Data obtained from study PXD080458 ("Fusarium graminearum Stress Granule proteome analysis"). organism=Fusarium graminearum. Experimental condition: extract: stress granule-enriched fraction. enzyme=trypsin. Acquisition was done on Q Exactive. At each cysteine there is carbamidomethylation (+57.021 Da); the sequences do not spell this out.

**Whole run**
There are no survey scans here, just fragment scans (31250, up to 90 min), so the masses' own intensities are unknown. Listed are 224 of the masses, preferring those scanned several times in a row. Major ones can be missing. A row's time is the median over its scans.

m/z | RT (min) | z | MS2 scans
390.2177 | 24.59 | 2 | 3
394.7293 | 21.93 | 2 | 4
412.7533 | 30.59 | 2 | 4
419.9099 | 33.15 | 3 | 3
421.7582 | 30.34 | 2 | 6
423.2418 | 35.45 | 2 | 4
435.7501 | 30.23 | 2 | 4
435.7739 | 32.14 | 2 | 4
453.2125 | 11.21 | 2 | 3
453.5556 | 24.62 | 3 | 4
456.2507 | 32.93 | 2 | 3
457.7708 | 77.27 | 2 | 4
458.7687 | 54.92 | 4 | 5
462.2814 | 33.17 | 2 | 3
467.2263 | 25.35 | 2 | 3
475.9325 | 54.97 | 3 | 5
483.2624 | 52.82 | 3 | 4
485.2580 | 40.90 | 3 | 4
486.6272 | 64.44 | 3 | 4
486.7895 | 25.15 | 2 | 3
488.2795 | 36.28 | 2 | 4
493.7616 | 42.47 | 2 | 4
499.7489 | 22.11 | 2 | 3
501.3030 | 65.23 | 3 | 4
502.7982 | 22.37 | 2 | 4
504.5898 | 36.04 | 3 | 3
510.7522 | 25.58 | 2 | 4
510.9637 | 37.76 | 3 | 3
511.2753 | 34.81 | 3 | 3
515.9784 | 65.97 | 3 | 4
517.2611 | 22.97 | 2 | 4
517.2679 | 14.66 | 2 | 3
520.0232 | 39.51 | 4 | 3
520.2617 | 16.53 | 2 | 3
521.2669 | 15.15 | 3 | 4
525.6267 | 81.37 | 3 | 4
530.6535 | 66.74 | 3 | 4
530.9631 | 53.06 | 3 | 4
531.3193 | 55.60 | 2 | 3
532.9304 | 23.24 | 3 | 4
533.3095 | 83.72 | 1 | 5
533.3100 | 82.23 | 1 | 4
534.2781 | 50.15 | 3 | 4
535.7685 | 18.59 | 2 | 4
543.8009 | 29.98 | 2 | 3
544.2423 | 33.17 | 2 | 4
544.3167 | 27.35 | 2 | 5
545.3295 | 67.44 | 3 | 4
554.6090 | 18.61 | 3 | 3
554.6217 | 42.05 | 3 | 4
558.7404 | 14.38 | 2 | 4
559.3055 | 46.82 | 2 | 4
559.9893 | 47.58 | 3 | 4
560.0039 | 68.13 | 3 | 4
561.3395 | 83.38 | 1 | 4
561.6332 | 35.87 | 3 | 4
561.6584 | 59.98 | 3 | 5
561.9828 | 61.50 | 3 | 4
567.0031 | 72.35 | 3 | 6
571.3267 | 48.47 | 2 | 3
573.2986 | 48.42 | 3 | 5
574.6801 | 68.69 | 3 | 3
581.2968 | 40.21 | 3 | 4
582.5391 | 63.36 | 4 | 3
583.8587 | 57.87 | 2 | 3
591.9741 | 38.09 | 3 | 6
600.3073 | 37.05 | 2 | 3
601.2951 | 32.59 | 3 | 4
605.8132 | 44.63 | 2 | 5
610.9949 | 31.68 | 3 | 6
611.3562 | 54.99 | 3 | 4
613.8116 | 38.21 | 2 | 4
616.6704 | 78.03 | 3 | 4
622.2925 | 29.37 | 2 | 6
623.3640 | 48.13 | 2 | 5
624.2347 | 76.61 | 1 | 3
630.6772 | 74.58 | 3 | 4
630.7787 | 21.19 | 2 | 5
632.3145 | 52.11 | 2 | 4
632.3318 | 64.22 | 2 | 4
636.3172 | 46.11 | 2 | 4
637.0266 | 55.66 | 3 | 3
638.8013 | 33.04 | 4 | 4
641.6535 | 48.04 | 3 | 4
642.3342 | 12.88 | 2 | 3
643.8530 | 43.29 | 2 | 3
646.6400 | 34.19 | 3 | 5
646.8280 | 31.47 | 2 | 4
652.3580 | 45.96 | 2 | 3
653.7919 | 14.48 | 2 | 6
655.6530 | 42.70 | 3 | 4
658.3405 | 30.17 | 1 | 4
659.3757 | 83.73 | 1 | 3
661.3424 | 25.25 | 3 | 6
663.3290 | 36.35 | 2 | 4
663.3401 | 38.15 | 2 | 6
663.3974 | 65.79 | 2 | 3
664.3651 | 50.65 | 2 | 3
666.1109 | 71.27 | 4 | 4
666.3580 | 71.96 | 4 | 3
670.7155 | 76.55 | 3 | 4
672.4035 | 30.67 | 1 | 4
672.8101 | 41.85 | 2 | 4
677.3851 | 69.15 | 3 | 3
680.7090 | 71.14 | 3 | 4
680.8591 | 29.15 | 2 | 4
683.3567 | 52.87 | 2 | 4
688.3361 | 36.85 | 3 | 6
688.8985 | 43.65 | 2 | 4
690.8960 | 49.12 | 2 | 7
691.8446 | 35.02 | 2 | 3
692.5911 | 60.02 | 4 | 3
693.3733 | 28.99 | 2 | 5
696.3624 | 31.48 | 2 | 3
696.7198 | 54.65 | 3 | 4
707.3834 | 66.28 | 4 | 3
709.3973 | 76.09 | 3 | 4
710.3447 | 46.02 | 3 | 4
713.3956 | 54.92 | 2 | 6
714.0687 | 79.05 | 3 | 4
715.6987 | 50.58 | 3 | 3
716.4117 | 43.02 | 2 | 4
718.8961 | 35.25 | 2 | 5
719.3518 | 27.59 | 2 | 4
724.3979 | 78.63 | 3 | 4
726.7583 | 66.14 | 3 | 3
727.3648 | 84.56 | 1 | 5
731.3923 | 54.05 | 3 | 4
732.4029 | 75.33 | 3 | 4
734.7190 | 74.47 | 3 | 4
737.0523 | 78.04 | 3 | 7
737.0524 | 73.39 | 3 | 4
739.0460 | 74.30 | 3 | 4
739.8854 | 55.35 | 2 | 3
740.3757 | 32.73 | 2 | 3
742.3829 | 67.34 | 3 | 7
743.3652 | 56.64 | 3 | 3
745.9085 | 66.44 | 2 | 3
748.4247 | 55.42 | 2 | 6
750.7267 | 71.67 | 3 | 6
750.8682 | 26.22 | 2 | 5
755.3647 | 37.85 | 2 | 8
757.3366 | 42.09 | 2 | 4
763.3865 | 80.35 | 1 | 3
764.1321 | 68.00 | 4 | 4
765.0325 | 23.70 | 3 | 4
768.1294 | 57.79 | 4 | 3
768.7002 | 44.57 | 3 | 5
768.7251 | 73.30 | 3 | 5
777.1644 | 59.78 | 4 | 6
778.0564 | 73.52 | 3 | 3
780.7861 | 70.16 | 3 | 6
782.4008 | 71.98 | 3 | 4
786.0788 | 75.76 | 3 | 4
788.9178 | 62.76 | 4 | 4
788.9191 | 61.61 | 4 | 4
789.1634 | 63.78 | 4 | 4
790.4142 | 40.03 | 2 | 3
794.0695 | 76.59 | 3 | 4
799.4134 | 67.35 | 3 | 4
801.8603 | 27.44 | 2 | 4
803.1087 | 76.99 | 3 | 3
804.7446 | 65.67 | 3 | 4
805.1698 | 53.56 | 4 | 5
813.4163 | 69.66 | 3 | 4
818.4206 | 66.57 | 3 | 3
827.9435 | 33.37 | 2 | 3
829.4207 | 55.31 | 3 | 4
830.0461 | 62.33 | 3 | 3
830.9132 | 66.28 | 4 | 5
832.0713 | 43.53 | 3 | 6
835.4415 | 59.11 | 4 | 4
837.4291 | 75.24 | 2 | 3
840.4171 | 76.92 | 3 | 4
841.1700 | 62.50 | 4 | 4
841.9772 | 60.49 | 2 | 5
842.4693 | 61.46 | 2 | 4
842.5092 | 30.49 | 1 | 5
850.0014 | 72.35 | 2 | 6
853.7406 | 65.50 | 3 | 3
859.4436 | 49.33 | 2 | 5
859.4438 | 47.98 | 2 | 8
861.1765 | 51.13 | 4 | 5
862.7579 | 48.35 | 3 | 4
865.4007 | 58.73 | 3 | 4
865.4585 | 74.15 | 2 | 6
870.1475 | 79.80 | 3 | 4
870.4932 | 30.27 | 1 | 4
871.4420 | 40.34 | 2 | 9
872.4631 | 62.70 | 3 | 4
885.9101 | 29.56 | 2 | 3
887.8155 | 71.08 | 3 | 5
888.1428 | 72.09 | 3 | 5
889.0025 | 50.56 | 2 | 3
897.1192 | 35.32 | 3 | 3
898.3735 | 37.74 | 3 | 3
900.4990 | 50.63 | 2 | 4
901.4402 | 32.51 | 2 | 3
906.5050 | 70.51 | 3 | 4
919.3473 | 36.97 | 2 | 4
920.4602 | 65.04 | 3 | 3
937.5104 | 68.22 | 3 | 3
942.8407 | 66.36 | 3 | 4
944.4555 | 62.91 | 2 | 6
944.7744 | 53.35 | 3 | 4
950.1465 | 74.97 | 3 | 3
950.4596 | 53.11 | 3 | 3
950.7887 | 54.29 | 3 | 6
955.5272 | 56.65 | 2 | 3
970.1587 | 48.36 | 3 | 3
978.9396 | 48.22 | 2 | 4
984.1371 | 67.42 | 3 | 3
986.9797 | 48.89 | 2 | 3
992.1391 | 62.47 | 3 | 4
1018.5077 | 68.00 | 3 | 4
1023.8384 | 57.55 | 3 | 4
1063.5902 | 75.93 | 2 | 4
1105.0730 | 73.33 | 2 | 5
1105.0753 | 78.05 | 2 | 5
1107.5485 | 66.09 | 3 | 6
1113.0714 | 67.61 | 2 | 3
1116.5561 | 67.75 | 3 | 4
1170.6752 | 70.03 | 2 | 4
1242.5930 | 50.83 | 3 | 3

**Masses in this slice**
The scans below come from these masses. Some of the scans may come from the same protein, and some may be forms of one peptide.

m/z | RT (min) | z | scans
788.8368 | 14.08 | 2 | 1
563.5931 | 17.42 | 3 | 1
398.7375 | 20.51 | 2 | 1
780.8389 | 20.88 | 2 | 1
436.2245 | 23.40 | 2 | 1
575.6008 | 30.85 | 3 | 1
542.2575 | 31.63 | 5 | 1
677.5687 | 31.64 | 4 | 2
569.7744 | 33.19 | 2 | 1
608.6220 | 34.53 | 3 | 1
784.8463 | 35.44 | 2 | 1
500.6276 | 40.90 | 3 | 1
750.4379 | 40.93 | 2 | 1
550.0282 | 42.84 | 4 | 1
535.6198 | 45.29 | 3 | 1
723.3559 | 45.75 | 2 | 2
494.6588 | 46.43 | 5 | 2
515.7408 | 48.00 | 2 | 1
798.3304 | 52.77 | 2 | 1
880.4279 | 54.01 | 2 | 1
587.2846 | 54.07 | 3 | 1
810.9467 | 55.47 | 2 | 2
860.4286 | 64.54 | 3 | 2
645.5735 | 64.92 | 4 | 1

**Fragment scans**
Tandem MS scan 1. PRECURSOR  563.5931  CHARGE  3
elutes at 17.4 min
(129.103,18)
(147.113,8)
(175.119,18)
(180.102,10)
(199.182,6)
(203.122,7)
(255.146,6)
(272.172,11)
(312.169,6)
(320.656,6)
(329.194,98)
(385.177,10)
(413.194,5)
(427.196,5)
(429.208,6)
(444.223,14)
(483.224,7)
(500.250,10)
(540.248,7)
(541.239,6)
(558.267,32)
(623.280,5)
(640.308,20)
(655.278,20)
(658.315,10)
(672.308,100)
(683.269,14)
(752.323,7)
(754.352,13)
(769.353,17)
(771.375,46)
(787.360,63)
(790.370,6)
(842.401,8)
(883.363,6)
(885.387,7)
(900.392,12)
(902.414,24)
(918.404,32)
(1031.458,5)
Marked peaks:
175.119  y1
272.172  y2
329.194  y3
444.223  y4
558.267  y5
672.308  y6
771.375  y7
902.414  y8
1031.458  y9
429.208  b4
500.250  b5
658.315  b7
787.360  b8
918.404  b9
623.280  b12²⁺
255.146  y2-NH3
312.169  y3-NH3
427.196  y4-NH3
541.239  y5-NH3
655.278  y6-NH3
754.352  y7-NH3
885.387  y8-NH3
483.224  b5-NH3
540.248  b6-NH3
640.308  b7-H2O
320.656  b7-H2O²⁺
769.353  b8-H2O
385.177  b8-H2O²⁺
900.392  b9-H2O
Possible identities:
  KEGNAGTEMVNNDGPR (0.99)

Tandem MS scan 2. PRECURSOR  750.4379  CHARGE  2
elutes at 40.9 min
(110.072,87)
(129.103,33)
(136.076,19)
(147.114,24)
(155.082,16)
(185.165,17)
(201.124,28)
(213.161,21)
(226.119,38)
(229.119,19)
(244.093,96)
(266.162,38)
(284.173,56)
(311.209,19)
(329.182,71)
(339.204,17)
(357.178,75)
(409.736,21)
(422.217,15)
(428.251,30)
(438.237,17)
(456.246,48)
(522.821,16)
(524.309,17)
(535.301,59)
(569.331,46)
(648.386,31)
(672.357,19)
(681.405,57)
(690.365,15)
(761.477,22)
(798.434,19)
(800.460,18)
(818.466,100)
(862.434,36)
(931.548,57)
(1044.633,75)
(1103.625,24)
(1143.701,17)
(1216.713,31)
Marked peaks:
147.114  y1
284.173  y2
681.405  y6
818.466  y7
409.736  y7²⁺
931.548  y8
1044.633  y9
522.821  y9²⁺
1143.701  y10
244.093  b3
357.178  b4
456.246  b5
569.331  b6
1103.625  b11
1216.713  b12
129.103  y1-H2O
266.162  y2-H2O
438.237  b5-H2O
329.182  a4
428.251  a5
185.165  int. LV-CO
201.124  int. DL-CO
213.161  int. LV
229.119  int. DL
422.217  int. IHGN
110.072  imm. H
Possible identities:
  AGDLVLIHGNLLHK (0.99)

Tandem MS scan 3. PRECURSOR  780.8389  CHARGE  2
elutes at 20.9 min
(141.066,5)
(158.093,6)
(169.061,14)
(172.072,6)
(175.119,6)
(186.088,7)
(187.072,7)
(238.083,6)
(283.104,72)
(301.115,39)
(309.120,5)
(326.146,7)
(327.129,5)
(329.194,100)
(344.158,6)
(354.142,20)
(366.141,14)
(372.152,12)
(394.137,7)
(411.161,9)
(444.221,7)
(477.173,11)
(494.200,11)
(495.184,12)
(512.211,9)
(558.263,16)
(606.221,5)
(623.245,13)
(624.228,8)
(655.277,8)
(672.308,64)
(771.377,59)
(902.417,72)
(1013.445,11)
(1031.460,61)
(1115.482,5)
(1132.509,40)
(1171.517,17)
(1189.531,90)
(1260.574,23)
Compared with scan 1, this peptide measures about 128.09 Da lighter. Shared peaks include that scan's y1, y3, y4, y5, y6, y7, y8 and y9. Shifted by that mass: scan 1's b4 to 301.115 (b3 here), b5 to 372.152 (b4 here).
Marked peaks:
175.119  y1
329.194  y3
444.221  y4
558.263  y5
672.308  y6
771.377  y7
902.417  y8
1031.460  y9
1132.509  y10
1189.531  y11
1260.574  y12
187.072  b2
301.115  b3
372.152  b4
158.093  y1-NH3
655.277  y6-NH3
1013.445  y9-H2O
1115.482  y10-NH3
1171.517  y11-H2O
169.061  b2-H2O
283.104  b3-H2O
354.142  b4-H2O
411.161  b5-H2O
512.211  b6-H2O
344.158  a4
172.072  int. GN
186.088  int. NA
Possible identities:
  EGNAGTEMVNNDGPR (0.99)

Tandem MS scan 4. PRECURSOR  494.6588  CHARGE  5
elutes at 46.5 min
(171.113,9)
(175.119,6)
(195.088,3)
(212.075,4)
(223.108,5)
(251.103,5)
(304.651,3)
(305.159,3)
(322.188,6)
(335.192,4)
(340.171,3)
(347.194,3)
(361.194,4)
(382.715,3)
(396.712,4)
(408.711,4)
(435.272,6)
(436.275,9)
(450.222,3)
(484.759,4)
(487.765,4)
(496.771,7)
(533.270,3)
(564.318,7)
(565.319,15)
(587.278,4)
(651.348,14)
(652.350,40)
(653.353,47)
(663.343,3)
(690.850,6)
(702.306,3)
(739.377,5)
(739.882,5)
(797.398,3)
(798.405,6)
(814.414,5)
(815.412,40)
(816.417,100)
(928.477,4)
Marked peaks:
335.192  y3
450.222  y4
587.278  y5
702.306  y6
928.477  y8
533.270  y9²⁺
690.850  y12²⁺
739.377  y13²⁺
171.113  b2
361.194  b6²⁺
396.712  b7²⁺
496.771  b9²⁺
487.765  b9-H2O²⁺
739.882  y13²⁺ 13C
Possible identities:
  IGHYLHALSPPFAHLLDHDTSK (0.90)

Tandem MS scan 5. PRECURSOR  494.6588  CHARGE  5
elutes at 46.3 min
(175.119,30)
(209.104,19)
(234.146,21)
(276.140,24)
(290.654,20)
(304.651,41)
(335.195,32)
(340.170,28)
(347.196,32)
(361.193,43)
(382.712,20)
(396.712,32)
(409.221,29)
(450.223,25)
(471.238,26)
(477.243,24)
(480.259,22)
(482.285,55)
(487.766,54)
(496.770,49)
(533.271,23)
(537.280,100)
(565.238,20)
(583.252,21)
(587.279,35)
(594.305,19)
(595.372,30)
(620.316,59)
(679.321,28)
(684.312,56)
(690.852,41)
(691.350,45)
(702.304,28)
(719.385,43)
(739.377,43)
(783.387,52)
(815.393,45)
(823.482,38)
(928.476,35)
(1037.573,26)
Same precursor as scan 4 and at about the same time. The peaks in common include scan 4's y3, y4, y5, y6, y8, y9²⁺, y12²⁺ and y13²⁺.
Marked peaks:
234.146  y2
335.195  y3
450.223  y4
587.279  y5
702.304  y6
815.393  y7
928.476  y8
533.271  y9²⁺
690.852  y12²⁺
739.377  y13²⁺
471.238  b4
361.193  b6²⁺
396.712  b7²⁺
496.770  b9²⁺
487.766  b9-H2O²⁺
409.221  int. HALS
691.350  y12²⁺ 13C
Possible identities:
  IGHYLHALSPPFAHLLDHDTSK (0.99)

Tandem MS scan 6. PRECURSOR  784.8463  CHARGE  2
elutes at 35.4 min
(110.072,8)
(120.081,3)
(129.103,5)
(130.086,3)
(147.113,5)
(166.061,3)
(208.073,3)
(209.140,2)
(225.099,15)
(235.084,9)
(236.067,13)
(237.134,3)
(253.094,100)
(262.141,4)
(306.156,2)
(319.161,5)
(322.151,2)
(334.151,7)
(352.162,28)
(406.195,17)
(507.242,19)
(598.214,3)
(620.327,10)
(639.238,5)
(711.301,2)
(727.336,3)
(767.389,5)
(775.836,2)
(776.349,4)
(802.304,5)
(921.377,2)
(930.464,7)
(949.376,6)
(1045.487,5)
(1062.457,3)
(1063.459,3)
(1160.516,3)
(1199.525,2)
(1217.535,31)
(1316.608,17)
Marked peaks:
147.113  y1
262.141  y2
319.161  y3
406.195  y4
507.242  y5
620.327  y6
767.389  y7
930.464  y8
1045.487  y9
1160.516  y10
1217.535  y11
1316.608  y12
727.336  y13²⁺
253.094  b2
352.162  b3
639.238  b6
802.304  b7
949.376  b8
1062.457  b9
129.103  y1-H2O
130.086  y1-NH3
1199.525  y11-H2O
235.084  b2-H2O
334.151  b3-H2O
225.099  a2
921.377  a8
775.836  prec-H2O²⁺
209.140  int. HV-CO
237.134  int. HV
110.072  imm. H
120.081  imm. F
1063.459  b9 13C
Possible identities:
  DHVGDDYFLTSGDK (0.99)

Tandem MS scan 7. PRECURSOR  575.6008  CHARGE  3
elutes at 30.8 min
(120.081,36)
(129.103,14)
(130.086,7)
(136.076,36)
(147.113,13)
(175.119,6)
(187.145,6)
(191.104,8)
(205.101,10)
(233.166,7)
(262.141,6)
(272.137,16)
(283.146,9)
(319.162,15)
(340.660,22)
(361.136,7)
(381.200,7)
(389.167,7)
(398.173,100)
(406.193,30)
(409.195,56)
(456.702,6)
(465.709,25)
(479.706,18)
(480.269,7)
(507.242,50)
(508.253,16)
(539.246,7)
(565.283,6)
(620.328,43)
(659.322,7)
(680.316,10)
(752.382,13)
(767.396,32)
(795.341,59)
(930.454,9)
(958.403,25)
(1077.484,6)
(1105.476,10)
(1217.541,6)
Against scan 6, this peptide measures about 156.10 Da heavier. Recurring here: scan 6's y2, y3, y4, y5, y6, y7, y8 and y11. Shifted by that mass: that scan's b2 to 409.195 (b3 here), b6 to 795.341 (b7 here), b7 to 958.403 (b8 here), b8 to 1105.476 (b9 here).
Marked peaks:
147.113  y1
262.141  y2
319.162  y3
406.193  y4
507.242  y5
620.328  y6
767.396  y7
930.454  y8
1217.541  y11
272.137  b2
409.195  b3
205.101  b3²⁺
565.283  b5
283.146  b5²⁺
680.316  b6
340.660  b6²⁺
795.341  b7
398.173  b7²⁺
958.403  b8
479.706  b8²⁺
1105.476  b9
129.103  y1-H2O
130.086  y1-NH3
389.167  y4-NH3
381.200  a3
1077.484  a9
361.136  int. TSGD
120.081  imm. F
136.076  imm. Y
Possible identities:
  RDHVGDDYFLTSGDK (0.99)

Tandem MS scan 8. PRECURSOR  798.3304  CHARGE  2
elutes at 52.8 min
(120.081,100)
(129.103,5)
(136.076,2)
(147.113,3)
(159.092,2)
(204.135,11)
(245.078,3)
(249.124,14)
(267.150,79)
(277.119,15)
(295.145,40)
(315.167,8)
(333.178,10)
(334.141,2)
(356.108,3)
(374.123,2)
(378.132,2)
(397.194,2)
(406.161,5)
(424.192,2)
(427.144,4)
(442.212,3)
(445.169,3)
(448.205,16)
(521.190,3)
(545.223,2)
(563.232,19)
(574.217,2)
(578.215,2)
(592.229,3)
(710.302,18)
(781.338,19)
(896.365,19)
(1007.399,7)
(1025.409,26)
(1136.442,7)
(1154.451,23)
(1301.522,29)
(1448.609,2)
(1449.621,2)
Marked peaks:
147.113  y1
204.135  y2
333.178  y3
448.205  y4
563.232  y5
710.302  y6
781.338  y7
896.365  y8
1025.409  y9
1154.451  y10
1301.522  y11
295.145  b2
442.212  b3
129.103  y1-H2O
315.167  y3-H2O
545.223  y5-H2O
1007.399  y9-H2O
1136.442  y10-H2O
267.150  a2
245.078  int. ED
249.124  int. FE-CO
277.119  int. FE
334.141  int. DAF
356.108  int. EED-H2O
374.123  int. EED
378.132  int. FDD
406.161  int. FEE
521.190  int. FEED
120.081  imm. F
Possible identities:
  FFFEEDAFDDEGK (0.99)

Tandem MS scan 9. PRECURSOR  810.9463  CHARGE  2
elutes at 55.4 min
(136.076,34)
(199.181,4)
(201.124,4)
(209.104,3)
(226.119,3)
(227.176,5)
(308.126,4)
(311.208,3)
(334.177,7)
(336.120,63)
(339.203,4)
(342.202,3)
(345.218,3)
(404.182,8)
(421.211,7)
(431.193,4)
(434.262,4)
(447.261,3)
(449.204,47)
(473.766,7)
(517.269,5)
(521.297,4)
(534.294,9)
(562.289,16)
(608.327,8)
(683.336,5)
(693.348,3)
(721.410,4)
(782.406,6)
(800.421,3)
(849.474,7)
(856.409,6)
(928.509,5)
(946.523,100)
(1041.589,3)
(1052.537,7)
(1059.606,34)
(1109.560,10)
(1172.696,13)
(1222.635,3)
Marked peaks:
434.262  y4
521.297  y5
608.327  y6
721.410  y7
849.474  y9
946.523  y10
473.766  y10²⁺
1059.606  y11
1172.696  y12
336.120  b3
449.204  b4
562.289  b5
928.509  y10-H2O
1041.589  y11-H2O
431.193  b4-H2O
308.126  a3
421.211  a4
534.294  a5
199.181  int. LI-CO
201.124  int. LS
226.119  int. PGA
227.176  int. LI
334.177  int. GYL
339.203  int. LPGA
447.261  int. GYLI
136.076  imm. Y
Possible identities:
  DGYLILPGALSSSTVK (0.99)

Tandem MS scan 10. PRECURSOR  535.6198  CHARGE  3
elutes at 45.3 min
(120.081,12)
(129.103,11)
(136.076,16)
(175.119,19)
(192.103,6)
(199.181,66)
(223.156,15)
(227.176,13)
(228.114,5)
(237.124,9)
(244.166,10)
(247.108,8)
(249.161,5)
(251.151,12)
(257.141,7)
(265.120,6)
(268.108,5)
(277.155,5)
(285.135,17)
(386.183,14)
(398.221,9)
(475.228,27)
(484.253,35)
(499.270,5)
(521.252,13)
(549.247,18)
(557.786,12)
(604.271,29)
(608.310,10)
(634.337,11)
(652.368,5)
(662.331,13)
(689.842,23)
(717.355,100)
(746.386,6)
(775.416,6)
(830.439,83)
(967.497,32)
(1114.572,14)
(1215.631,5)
Marked peaks:
175.119  y1
475.228  y4
604.271  y5
717.355  y6
830.439  y7
967.497  y8
484.253  y8²⁺
1114.572  y9
557.786  y9²⁺
608.310  y10²⁺
689.842  y11²⁺
746.386  y12²⁺
227.176  b2
775.416  b6
199.181  a2
223.156  int. HI-CO
237.124  int. YT-CO
247.108  int. YT-H2O
249.161  int. IY-CO
251.151  int. HI
257.141  int. FH-CO
265.120  int. YT
277.155  int. IY
285.135  int. FH
386.183  int. TFH
398.221  int. FHI
499.270  int. TFHI
549.247  int. YTFH
120.081  imm. F
136.076  imm. Y
Possible identities:
  IIYTFHIIEGQDR (0.99)

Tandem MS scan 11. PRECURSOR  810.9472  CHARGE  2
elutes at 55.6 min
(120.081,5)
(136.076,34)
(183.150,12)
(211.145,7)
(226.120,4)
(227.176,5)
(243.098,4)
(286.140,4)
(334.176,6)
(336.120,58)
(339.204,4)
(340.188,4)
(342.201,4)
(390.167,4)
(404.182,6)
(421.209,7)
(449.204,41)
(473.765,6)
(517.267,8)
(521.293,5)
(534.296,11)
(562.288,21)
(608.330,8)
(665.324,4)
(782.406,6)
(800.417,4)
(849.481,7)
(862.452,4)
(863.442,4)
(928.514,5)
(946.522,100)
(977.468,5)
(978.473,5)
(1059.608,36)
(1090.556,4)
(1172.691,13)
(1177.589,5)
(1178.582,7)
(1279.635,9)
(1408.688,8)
The same precursor as scan 9 and at about the same time. Shared peaks include that scan's b4, b5, y5, y6, y10, y10²⁺, y11 and y12.
Marked peaks:
521.293  y5
608.330  y6
946.522  y10
473.765  y10²⁺
1059.608  y11
1172.691  y12
336.120  b3
449.204  b4
562.288  b5
928.514  y10-H2O
421.209  a4
534.296  a5
183.150  int. LP-CO
211.145  int. LP
226.120  int. PGA
227.176  int. LI
334.176  int. GYL
339.204  int. LPGA
136.076  imm. Y
Possible identities:
  DGYLILPGALSSSTVK (0.90)

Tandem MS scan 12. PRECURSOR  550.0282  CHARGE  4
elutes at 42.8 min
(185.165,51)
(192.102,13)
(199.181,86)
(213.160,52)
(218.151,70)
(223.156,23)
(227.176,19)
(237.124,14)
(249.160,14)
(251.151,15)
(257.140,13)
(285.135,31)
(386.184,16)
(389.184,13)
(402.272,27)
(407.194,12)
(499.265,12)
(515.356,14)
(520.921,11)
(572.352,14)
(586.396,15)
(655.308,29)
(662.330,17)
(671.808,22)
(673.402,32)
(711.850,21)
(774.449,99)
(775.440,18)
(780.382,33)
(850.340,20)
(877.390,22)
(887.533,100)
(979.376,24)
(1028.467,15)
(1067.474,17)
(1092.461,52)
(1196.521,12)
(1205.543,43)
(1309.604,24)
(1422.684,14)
Compared with scan 10, this peptide measures about 592.25 Da heavier. Recurring here: that scan's b2. Shifted by that mass, divided by the ion's charge: scan 10's y4 to 1067.474 (y9 here), y5 to 1196.521 (y10 here), y6 to 1309.604 (y11 here), y7 to 1422.684 (y12 here), y8²⁺ to 780.382 (y13²⁺ here).
Marked peaks:
218.151  y2
1067.474  y9
1196.521  y10
1309.604  y11
655.308  y11²⁺
1422.684  y12
711.850  y12²⁺
780.382  y13²⁺
227.176  b2
199.181  a2
386.184  int. TFH
499.265  int. TFHI
Possible identities:
  IIYTFHIIEGQDRDYDAK (0.90)

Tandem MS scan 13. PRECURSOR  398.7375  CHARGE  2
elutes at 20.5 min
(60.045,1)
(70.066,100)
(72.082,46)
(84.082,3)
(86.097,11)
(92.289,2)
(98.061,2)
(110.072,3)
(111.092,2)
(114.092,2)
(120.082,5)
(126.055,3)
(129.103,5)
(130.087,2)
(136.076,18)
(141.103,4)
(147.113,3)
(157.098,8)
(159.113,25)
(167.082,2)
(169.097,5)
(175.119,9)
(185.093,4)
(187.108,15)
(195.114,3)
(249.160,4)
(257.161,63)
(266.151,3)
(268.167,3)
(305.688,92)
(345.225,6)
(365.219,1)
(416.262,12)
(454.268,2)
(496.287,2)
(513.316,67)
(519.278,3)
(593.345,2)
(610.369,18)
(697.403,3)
Marked peaks:
175.119  y1
345.225  y3
416.262  y4
513.316  y5
257.161  y5²⁺
610.369  y6
305.688  y6²⁺
697.403  y7
187.108  b2
496.287  y5-NH3
593.345  y6-NH3
169.097  b2-H2O
266.151  b3-H2O
159.113  a2
157.098  int. SP-CO
167.082  int. SP-H2O
185.093  int. SP
195.114  int. PP
268.167  int. PAV
365.219  int. PPAV
60.045  imm. S
70.066  imm. P
72.082  imm. V
Possible identities:
  VSPPAVAR (0.99)

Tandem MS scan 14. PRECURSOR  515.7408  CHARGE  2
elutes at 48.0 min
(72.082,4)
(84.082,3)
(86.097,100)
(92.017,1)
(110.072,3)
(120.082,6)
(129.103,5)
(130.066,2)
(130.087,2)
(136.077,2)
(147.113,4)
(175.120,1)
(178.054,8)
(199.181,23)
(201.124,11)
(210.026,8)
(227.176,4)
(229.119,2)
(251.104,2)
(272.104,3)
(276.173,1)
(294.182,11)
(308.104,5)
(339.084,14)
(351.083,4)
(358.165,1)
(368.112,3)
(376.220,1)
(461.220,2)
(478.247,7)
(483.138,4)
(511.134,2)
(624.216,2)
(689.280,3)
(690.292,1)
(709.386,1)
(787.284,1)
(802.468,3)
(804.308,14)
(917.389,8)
Marked peaks: -
Possible identities: unassigned

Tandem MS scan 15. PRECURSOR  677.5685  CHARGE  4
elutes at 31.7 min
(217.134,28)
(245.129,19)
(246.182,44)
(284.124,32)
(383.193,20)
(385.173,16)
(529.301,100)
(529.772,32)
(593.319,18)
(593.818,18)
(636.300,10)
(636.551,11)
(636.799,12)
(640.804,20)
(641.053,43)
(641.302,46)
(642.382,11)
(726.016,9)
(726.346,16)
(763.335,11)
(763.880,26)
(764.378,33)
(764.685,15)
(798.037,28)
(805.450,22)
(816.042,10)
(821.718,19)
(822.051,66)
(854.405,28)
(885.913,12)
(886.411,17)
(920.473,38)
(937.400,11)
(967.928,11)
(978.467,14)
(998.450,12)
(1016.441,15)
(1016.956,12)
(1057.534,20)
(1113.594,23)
Marked peaks:
246.182  y2
529.301  y5
642.382  y6
805.450  y7
920.473  y8
1057.534  y9
593.319  y10²⁺
763.880  y13²⁺
885.913  y15²⁺
978.467  y17²⁺
726.016  y19³⁺
798.037  y21³⁺
821.718  y22³⁺
640.804  y23⁴⁺
245.129  b2
217.134  a2
284.124  int. PGE
383.193  int. PGEV
385.173  int. PATD
593.818  y10²⁺ 13C
641.053  y23⁴⁺ 13C
641.302  y23⁴⁺ 13C2
726.346  y19³⁺ 13C
764.378  y13²⁺ 13C
886.411  y15²⁺ 13C
Possible identities:
  FPATDGYGKDEPEDKHDYIPGEVK (0.99)

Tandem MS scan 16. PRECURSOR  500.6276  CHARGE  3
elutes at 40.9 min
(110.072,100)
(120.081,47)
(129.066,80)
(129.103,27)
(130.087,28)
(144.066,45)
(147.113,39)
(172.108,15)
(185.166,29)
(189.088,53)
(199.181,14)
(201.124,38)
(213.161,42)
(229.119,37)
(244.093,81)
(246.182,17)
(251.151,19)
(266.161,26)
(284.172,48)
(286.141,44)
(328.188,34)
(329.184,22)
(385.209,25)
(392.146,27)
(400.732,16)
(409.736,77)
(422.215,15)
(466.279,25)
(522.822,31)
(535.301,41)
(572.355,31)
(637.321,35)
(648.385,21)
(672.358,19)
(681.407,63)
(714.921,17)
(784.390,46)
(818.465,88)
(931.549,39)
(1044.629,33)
The same neutral mass as scan 2, in a different charge state and at about the same time. The peaks in common include scan 2's y1, y2, y6, y7, y7²⁺, y8, y9 and y9²⁺.
Marked peaks:
147.113  y1
284.172  y2
681.407  y6
818.465  y7
409.736  y7²⁺
931.549  y8
466.279  y8²⁺
1044.629  y9
522.822  y9²⁺
572.355  y10²⁺
714.921  y13²⁺
129.066  b2
244.093  b3
129.103  y1-H2O
130.087  y1-NH3
266.161  y2-H2O
185.166  int. LV-CO
201.124  int. DL-CO
213.161  int. LV
229.119  int. DL
251.151  int. IH
286.141  int. GDL
328.188  int. DLV
385.209  int. GDLV
422.215  int. IHGN
110.072  imm. H
Possible identities:
  AGDLVLIHGNLLHK (0.99)

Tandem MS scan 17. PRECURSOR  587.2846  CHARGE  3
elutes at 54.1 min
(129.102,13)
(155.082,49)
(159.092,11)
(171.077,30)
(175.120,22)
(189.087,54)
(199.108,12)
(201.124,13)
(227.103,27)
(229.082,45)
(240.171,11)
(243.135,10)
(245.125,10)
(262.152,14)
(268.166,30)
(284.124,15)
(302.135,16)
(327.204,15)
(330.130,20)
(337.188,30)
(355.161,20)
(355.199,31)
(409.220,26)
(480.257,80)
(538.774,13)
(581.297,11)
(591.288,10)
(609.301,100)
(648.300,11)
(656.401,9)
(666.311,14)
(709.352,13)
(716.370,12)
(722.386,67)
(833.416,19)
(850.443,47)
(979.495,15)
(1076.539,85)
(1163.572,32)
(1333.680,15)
Marked peaks:
175.120  y1
262.152  y2
409.220  y3
480.257  y4
609.301  y5
722.386  y6
850.443  y7
979.495  y8
1076.539  y9
538.774  y9²⁺
1163.572  y10
1333.680  y12
229.082  b2
330.130  b3
245.125  y2-NH3
591.288  y5-H2O
833.416  y7-NH3
666.311  b7-H2O
302.135  a3
155.082  int. PG
199.108  int. TP
201.124  int. LS
227.103  int. PE
243.135  int. LE
268.166  int. PGL
355.161  int. PEQ
355.199  int. PGLS
581.297  int. PGLSPE
Possible identities:
  [+42.0106]-ADTPGLSPEQLEAFSR (0.90)

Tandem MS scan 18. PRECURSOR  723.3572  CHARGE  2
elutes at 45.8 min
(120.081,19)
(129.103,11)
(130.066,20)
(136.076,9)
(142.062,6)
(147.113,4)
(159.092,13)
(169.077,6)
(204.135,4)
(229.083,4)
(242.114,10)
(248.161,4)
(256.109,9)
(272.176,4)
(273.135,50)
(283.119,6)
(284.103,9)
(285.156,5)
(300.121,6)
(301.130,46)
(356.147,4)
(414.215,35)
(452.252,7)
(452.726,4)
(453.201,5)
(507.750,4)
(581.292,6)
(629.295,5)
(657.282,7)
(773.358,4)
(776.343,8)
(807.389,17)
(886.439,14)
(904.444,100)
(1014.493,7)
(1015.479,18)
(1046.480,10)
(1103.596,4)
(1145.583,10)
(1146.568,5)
Marked peaks:
147.113  y1
248.161  y2
452.252  y4
581.292  y5
807.389  y7
904.444  y8
452.726  y8²⁺
1145.583  y10
301.130  b2
414.215  b3
129.103  y1-H2O
886.439  y8-H2O
1014.493  y9-H2O
1015.479  y9-NH3
507.750  y9-H2O²⁺
283.119  b2-H2O
284.103  b2-NH3
273.135  a2
356.147  int. PEE
453.201  int. PPEE
120.081  imm. F
159.092  imm. W
Possible identities:
  NWLQPPEEGFTK (0.99)

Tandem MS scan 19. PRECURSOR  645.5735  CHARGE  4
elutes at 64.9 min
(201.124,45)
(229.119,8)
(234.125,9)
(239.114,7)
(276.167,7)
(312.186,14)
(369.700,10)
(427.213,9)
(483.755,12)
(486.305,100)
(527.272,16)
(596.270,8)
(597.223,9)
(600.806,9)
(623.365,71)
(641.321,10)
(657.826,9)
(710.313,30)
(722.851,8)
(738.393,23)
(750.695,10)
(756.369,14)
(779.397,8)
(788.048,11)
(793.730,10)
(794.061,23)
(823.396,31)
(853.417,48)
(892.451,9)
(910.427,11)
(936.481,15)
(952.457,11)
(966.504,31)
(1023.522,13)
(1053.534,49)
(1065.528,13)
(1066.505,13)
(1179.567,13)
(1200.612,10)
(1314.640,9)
Marked peaks:
276.167  y2
486.305  y4
623.365  y5
312.186  y5²⁺
738.393  y6
369.700  y6²⁺
853.417  y7
427.213  y7²⁺
966.504  y8
483.755  y8²⁺
1053.534  y9
527.272  y9²⁺
1200.612  y10
600.806  y10²⁺
1314.640  y11
657.826  y11²⁺
892.451  y15²⁺
793.730  y20³⁺
201.124  b2
910.427  b8
1023.522  b9
641.321  prec-NH3⁴⁺
229.119  int. LD
239.114  int. TH
794.061  y20³⁺ 13C
Possible identities:
  SLLDETHNLLENFSLDDHPLTR (0.99)

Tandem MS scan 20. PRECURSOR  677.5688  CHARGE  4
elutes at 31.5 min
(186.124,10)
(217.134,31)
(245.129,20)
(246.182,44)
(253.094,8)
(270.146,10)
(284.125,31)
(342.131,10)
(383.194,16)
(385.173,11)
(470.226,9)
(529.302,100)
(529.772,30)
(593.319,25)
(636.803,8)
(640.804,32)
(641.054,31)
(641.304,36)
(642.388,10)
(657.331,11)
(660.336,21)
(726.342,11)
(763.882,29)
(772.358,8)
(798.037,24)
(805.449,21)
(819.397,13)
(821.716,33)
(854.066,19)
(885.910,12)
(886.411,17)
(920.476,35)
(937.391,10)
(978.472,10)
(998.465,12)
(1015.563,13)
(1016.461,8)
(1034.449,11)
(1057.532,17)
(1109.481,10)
Same precursor as scan 15 and at about the same time. The peaks in common include scan 15's y9, y10²⁺, y13²⁺, y15²⁺, y17²⁺, y21³⁺, y22³⁺ and y23⁴⁺.
Marked peaks:
246.182  y2
529.302  y5
642.388  y6
805.449  y7
920.476  y8
1057.532  y9
593.319  y10²⁺
763.882  y13²⁺
885.910  y15²⁺
978.472  y17²⁺
798.037  y21³⁺
821.716  y22³⁺
854.066  y23³⁺
640.804  y23⁴⁺
245.129  b2
819.397  y14-H2O²⁺
1034.449  b10-H2O
217.134  a2
186.124  int. GK
253.094  int. HD
270.146  int. PAT
284.125  int. PGE
342.131  int. DEP
383.194  int. PGEV
385.173  int. PATD
470.226  int. KDEP
641.054  y23⁴⁺ 13C
641.304  y23⁴⁺ 13C2
886.411  y15²⁺ 13C
Possible identities:
  FPATDGYGKDEPEDKHDYIPGEVK (0.99)

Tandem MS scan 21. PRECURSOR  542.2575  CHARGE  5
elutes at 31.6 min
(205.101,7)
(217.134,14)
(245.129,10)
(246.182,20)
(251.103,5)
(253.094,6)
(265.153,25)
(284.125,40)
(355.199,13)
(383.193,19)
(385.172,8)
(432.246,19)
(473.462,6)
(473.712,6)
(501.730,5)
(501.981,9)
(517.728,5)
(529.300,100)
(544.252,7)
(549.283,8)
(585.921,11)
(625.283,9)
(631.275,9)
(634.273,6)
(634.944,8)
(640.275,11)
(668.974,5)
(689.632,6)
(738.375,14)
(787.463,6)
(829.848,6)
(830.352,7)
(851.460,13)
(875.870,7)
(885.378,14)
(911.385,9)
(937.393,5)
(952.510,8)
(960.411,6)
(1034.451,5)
The same neutral mass as scan 20, in a different charge state and at about the same time. Recurring here: that scan's b2, y2 and y5.
Marked peaks:
246.182  y2
432.246  y4
529.300  y5
265.153  y5²⁺
245.129  b2
634.944  b17³⁺
1034.451  b10-H2O
631.275  b12-NH3²⁺
217.134  a2
253.094  int. HD
284.125  int. PGE
383.193  int. PGEV
385.172  int. PATD
544.252  int. KHDY
Possible identities:
  FPATDGYGKDEPEDKHDYIPGEVK (0.60)
Likely also present: MTLIM[+15.9949]ETTK (2+), giving y5 625.283, y6 738.375, y7 851.460, y8 952.510

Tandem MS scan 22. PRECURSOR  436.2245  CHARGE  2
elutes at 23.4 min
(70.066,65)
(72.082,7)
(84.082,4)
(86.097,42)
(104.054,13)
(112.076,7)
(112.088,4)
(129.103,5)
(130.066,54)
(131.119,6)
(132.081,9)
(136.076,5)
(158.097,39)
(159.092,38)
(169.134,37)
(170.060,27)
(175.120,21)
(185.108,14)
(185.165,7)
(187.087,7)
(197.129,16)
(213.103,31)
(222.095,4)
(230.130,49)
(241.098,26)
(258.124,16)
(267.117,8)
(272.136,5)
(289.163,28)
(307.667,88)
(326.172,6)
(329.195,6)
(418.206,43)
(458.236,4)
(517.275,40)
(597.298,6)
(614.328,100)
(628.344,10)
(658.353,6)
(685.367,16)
Marked peaks:
175.120  y1
289.163  y2
418.206  y3
517.275  y4
614.328  y5
307.667  y5²⁺
685.367  y6
258.124  b2
272.136  y2-NH3
597.298  y5-NH3
230.130  a2
169.134  int. PV-CO
197.129  int. PV
326.172  int. PVE
70.066  imm. P
72.082  imm. V
112.088  imm. R-NH3
159.092  imm. W
Possible identities:
  WAPVENR (0.99)

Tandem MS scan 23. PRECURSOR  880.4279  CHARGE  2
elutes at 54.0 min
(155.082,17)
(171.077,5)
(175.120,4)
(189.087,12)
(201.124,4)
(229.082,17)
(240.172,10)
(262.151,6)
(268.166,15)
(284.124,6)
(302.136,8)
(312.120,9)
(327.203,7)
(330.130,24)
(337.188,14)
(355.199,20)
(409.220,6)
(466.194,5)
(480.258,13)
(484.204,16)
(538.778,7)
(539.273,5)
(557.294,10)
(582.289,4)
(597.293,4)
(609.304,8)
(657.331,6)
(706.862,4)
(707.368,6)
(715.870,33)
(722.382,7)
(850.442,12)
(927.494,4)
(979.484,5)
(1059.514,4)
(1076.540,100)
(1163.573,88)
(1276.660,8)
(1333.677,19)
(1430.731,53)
The same neutral mass as scan 17, in a different charge state and at about the same time. Recurring here: scan 17's y5, y6, y7, y8, y9, y9²⁺, y10 and y12.
Marked peaks:
175.120  y1
262.151  y2
409.220  y3
480.258  y4
609.304  y5
722.382  y6
850.442  y7
979.484  y8
1076.540  y9
538.778  y9²⁺
1163.573  y10
582.289  y10²⁺
1276.660  y11
1333.677  y12
1430.731  y13
715.870  y13²⁺
229.082  b2
330.130  b3
484.204  b5
597.293  b6
1059.514  y9-NH3
706.862  y13-H2O²⁺
312.120  b3-H2O
466.194  b5-H2O
302.136  a3
155.082  int. PG
201.124  int. LS
268.166  int. PGL
355.199  int. PGLS
707.368  y13-H2O²⁺ 13C
Possible identities:
  [+42.0106]-ADTPGLSPEQLEAFSR (0.99)

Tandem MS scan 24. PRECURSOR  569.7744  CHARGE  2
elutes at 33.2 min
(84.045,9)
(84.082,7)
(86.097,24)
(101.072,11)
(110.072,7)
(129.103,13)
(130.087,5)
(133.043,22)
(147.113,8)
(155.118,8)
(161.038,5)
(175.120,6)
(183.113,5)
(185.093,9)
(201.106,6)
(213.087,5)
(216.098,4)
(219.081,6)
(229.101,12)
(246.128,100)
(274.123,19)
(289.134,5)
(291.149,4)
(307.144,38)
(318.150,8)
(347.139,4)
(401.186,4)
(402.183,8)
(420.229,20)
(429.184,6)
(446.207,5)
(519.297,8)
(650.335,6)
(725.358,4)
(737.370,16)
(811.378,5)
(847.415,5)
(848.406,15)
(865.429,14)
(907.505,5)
Marked peaks:
147.113  y1
307.144  y2
420.229  y3
519.297  y4
650.335  y5
737.370  y6
865.429  y7
274.123  b2
402.183  b3
129.103  y1-H2O
130.087  y1-NH3
289.134  y2-H2O
847.415  y7-H2O
848.406  y7-NH3
133.043  a1
246.128  a2
216.098  int. QS
219.081  int. SM
318.150  int. SMV
347.139  int. QSM
446.207  int. QSMV
84.045  imm. Q-NH3
84.082  imm. K-NH3
86.097  imm. L/I
101.072  imm. Q
Possible identities:
  CLQSMVICK (0.99)

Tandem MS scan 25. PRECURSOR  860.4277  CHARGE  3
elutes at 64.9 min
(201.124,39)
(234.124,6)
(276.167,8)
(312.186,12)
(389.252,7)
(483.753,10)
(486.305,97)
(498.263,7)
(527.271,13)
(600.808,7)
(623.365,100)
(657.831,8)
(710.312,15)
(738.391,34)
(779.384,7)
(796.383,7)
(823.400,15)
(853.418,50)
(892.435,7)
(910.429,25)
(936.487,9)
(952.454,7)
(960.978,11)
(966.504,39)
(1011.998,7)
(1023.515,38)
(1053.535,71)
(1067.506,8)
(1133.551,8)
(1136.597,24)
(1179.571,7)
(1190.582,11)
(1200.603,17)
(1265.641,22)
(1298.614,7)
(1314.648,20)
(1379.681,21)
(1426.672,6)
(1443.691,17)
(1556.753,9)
The same neutral mass as scan 19, in a different charge state and at about the same time. Recurring here: that scan's y8, y8²⁺, y9, y9²⁺, y10, y10²⁺, y11 and y11²⁺.
Marked peaks:
276.167  y2
389.252  y3
486.305  y4
623.365  y5
312.186  y5²⁺
738.391  y6
853.418  y7
966.504  y8
483.753  y8²⁺
1053.535  y9
527.271  y9²⁺
1200.603  y10
600.808  y10²⁺
1314.648  y11
657.831  y11²⁺
1443.691  y12
960.978  y16²⁺
1133.551  y19²⁺
201.124  b2
796.383  b7
910.429  b8
1023.515  b9
1136.597  b10
1265.641  b11
1379.681  b12
1426.672  y12-NH3
1067.506  y18-NH3²⁺
Possible identities:
  SLLDETHNLLENFSLDDHPLTR (0.99)

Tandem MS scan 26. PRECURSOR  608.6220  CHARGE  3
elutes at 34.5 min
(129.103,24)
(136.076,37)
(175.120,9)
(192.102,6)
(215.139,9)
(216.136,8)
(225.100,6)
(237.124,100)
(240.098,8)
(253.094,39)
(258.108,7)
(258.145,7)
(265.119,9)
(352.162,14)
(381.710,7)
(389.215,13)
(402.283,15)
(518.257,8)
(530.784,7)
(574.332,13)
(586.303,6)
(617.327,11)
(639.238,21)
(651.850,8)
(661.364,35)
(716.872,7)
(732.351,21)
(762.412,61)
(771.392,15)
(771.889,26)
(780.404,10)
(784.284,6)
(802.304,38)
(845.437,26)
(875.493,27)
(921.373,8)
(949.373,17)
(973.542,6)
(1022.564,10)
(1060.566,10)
Relative to scan 6, the neutral mass is about 255.17 Da heavier. Shared peaks include that scan's b2, b3, b6, b7 and b8. Moved by the same mass: that scan's y1 to 402.283 (y3 here), y3 to 574.332 (y5 here), y4 to 661.364 (y6 here), y5 to 762.412 (y7 here), y6 to 875.493 (y8 here).
Marked peaks:
175.120  y1
402.283  y3
574.332  y5
661.364  y6
762.412  y7
381.710  y7²⁺
875.493  y8
1022.564  y9
253.094  b2
352.162  b3
639.238  b6
802.304  b7
949.373  b8
784.284  b7-H2O
225.100  a2
921.373  a8
215.139  int. LT
136.076  imm. Y
Possible identities:
  DHVGDDYFLTSGDKVR (0.99)

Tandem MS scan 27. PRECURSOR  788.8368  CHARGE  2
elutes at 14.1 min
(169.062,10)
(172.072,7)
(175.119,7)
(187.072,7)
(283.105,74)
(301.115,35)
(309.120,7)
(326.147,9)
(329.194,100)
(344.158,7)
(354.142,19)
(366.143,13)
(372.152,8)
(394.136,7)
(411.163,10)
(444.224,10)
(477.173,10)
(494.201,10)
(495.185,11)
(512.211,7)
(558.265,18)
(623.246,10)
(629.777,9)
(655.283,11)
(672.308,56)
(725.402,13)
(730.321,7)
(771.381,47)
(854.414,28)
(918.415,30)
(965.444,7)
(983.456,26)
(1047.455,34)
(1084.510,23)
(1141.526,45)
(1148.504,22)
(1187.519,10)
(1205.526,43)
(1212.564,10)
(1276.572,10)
Relative to scan 3, the neutral mass is about 16.00 Da heavier. Shared peaks include that scan's b3, b4, y1, y3, y4, y5, y6 and y7. Shifted by that mass: that scan's y8 to 918.415, y9 to 1047.455, y10 to 1148.504, y11 to 1205.526, y12 to 1276.572.
Marked peaks:
175.119  y1
329.194  y3
444.224  y4
558.265  y5
672.308  y6
771.381  y7
918.415  y8
1047.455  y9
1148.504  y10
1205.526  y11
1276.572  y12
187.072  b2
301.115  b3
372.152  b4
655.283  y6-NH3
854.414  y8-CH4SO
983.456  y9-CH4SO
1084.510  y10-CH4SO
1141.526  y11-CH4SO
1187.519  y11-H2O
1212.564  y12-CH4SO
629.777  y12-H2O²⁺
169.062  b2-H2O
283.105  b3-H2O
354.142  b4-H2O
411.163  b5-H2O
512.211  b6-H2O
344.158  a4
172.072  int. GN
Possible identities:
  EGNAGTEM[+15.9949]VNNDGPR (0.99)

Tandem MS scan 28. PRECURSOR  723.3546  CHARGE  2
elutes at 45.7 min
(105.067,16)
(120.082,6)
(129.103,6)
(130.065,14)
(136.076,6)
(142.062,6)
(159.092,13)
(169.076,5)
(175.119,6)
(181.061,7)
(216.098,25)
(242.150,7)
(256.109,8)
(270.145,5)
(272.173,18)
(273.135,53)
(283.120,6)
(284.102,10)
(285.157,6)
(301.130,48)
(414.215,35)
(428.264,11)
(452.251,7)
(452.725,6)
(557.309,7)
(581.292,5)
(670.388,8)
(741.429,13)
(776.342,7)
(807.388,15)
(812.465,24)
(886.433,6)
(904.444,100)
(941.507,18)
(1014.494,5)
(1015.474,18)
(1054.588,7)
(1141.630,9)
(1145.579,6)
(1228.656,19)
Same precursor as scan 18 and at about the same time. The peaks in common include scan 18's b2, b3, y4, y5, y7, y8, y8²⁺ and y10.
Marked peaks:
452.251  y4
581.292  y5
807.388  y7
904.444  y8
452.725  y8²⁺
1145.579  y10
301.130  b2
414.215  b3
129.103  y1-H2O
886.433  y8-H2O
1014.494  y9-H2O
1015.474  y9-NH3
283.120  b2-H2O
284.102  b2-NH3
273.135  a2
242.150  int. LQ
120.082  imm. F
159.092  imm. W
Possible identities:
  NWLQPPEEGFTK (0.99)

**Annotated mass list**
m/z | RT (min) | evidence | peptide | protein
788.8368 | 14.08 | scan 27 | EGNAGTEM[+15.9949]VNNDGPR | Phytanoyl-CoA dioxygenase domain-containing protein 1 (A0A2H3G328)
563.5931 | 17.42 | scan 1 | KEGNAGTEMVNNDGPR | Phytanoyl-CoA dioxygenase domain-containing protein 1 (A0A2H3G328)
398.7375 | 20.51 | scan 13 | VSPPAVAR | Phytanoyl-CoA dioxygenase domain-containing protein 1 (A0A2H3G328)
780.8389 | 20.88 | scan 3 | EGNAGTEMVNNDGPR | Phytanoyl-CoA dioxygenase domain-containing protein 1 (A0A2H3G328)
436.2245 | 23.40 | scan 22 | WAPVENR | Phytanoyl-CoA dioxygenase domain-containing protein 1 (A0A2H3G328)
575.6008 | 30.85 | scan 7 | RDHVGDDYFLTSGDK | Phytanoyl-CoA dioxygenase domain-containing protein 1 (A0A2H3G328)
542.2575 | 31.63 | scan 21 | FPATDGYGKDEPEDKHDYIPGEVK (uncertain) | Phytanoyl-CoA dioxygenase domain-containing protein 1 (A0A2H3G328), if the peptide is right
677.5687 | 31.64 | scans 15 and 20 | FPATDGYGKDEPEDKHDYIPGEVK | Phytanoyl-CoA dioxygenase domain-containing protein 1 (A0A2H3G328)
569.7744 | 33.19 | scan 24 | CLQSMVICK | Phytanoyl-CoA dioxygenase domain-containing protein 1 (A0A2H3G328)
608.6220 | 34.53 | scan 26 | DHVGDDYFLTSGDKVR | Phytanoyl-CoA dioxygenase domain-containing protein 1 (A0A2H3G328)
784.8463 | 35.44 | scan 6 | DHVGDDYFLTSGDK | Phytanoyl-CoA dioxygenase domain-containing protein 1 (A0A2H3G328)
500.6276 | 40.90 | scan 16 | AGDLVLIHGNLLHK | Phytanoyl-CoA dioxygenase domain-containing protein 1 (A0A2H3G328)
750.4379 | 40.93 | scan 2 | AGDLVLIHGNLLHK | Phytanoyl-CoA dioxygenase domain-containing protein 1 (A0A2H3G328)
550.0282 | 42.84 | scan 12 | IIYTFHIIEGQDRDYDAK | Phytanoyl-CoA dioxygenase domain-containing protein 1 (A0A2H3G328)
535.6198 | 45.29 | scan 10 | IIYTFHIIEGQDR | Phytanoyl-CoA dioxygenase domain-containing protein 1 (A0A2H3G328)
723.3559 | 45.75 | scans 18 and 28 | NWLQPPEEGFTK | Phytanoyl-CoA dioxygenase domain-containing protein 1 (A0A2H3G328)
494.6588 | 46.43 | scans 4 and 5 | IGHYLHALSPPFAHLLDHDTSK | Phytanoyl-CoA dioxygenase domain-containing protein 1 (A0A2H3G328)
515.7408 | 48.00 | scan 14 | no label | -
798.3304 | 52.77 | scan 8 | FFFEEDAFDDEGK | Phytanoyl-CoA dioxygenase domain-containing protein 1 (A0A2H3G328)
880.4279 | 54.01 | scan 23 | [+42.0106]-ADTPGLSPEQLEAFSR | Phytanoyl-CoA dioxygenase domain-containing protein 1 (A0A2H3G328)
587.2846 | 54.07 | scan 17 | [+42.0106]-ADTPGLSPEQLEAFSR | Phytanoyl-CoA dioxygenase domain-containing protein 1 (A0A2H3G328)
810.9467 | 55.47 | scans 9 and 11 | DGYLILPGALSSSTVK | Phytanoyl-CoA dioxygenase domain-containing protein 1 (A0A2H3G328)
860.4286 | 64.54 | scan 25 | SLLDETHNLLENFSLDDHPLTR | Phytanoyl-CoA dioxygenase domain-containing protein 1 (A0A2H3G328)
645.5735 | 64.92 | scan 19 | SLLDETHNLLENFSLDDHPLTR | Phytanoyl-CoA dioxygenase domain-containing protein 1 (A0A2H3G328)

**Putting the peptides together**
- Scans 1, 2, 3, 4, 5, 6, 7, 8, 9, 10, 11, 12, 13, 15, 16, 17, 18, 19, 20, 22, 23, 24, 25, 26, 27 and 28: 18 peptides of Phytanoyl-CoA dioxygenase domain-containing protein 1 (FUG_LOCUS35034, A0A2H3G328, Gibberella zeae). These scans cover residues 2-55, 62-91, 103-132, 141-149, 199-205, 209-262 and 273-302 of its 305 residues. Scan 21 may belong here too.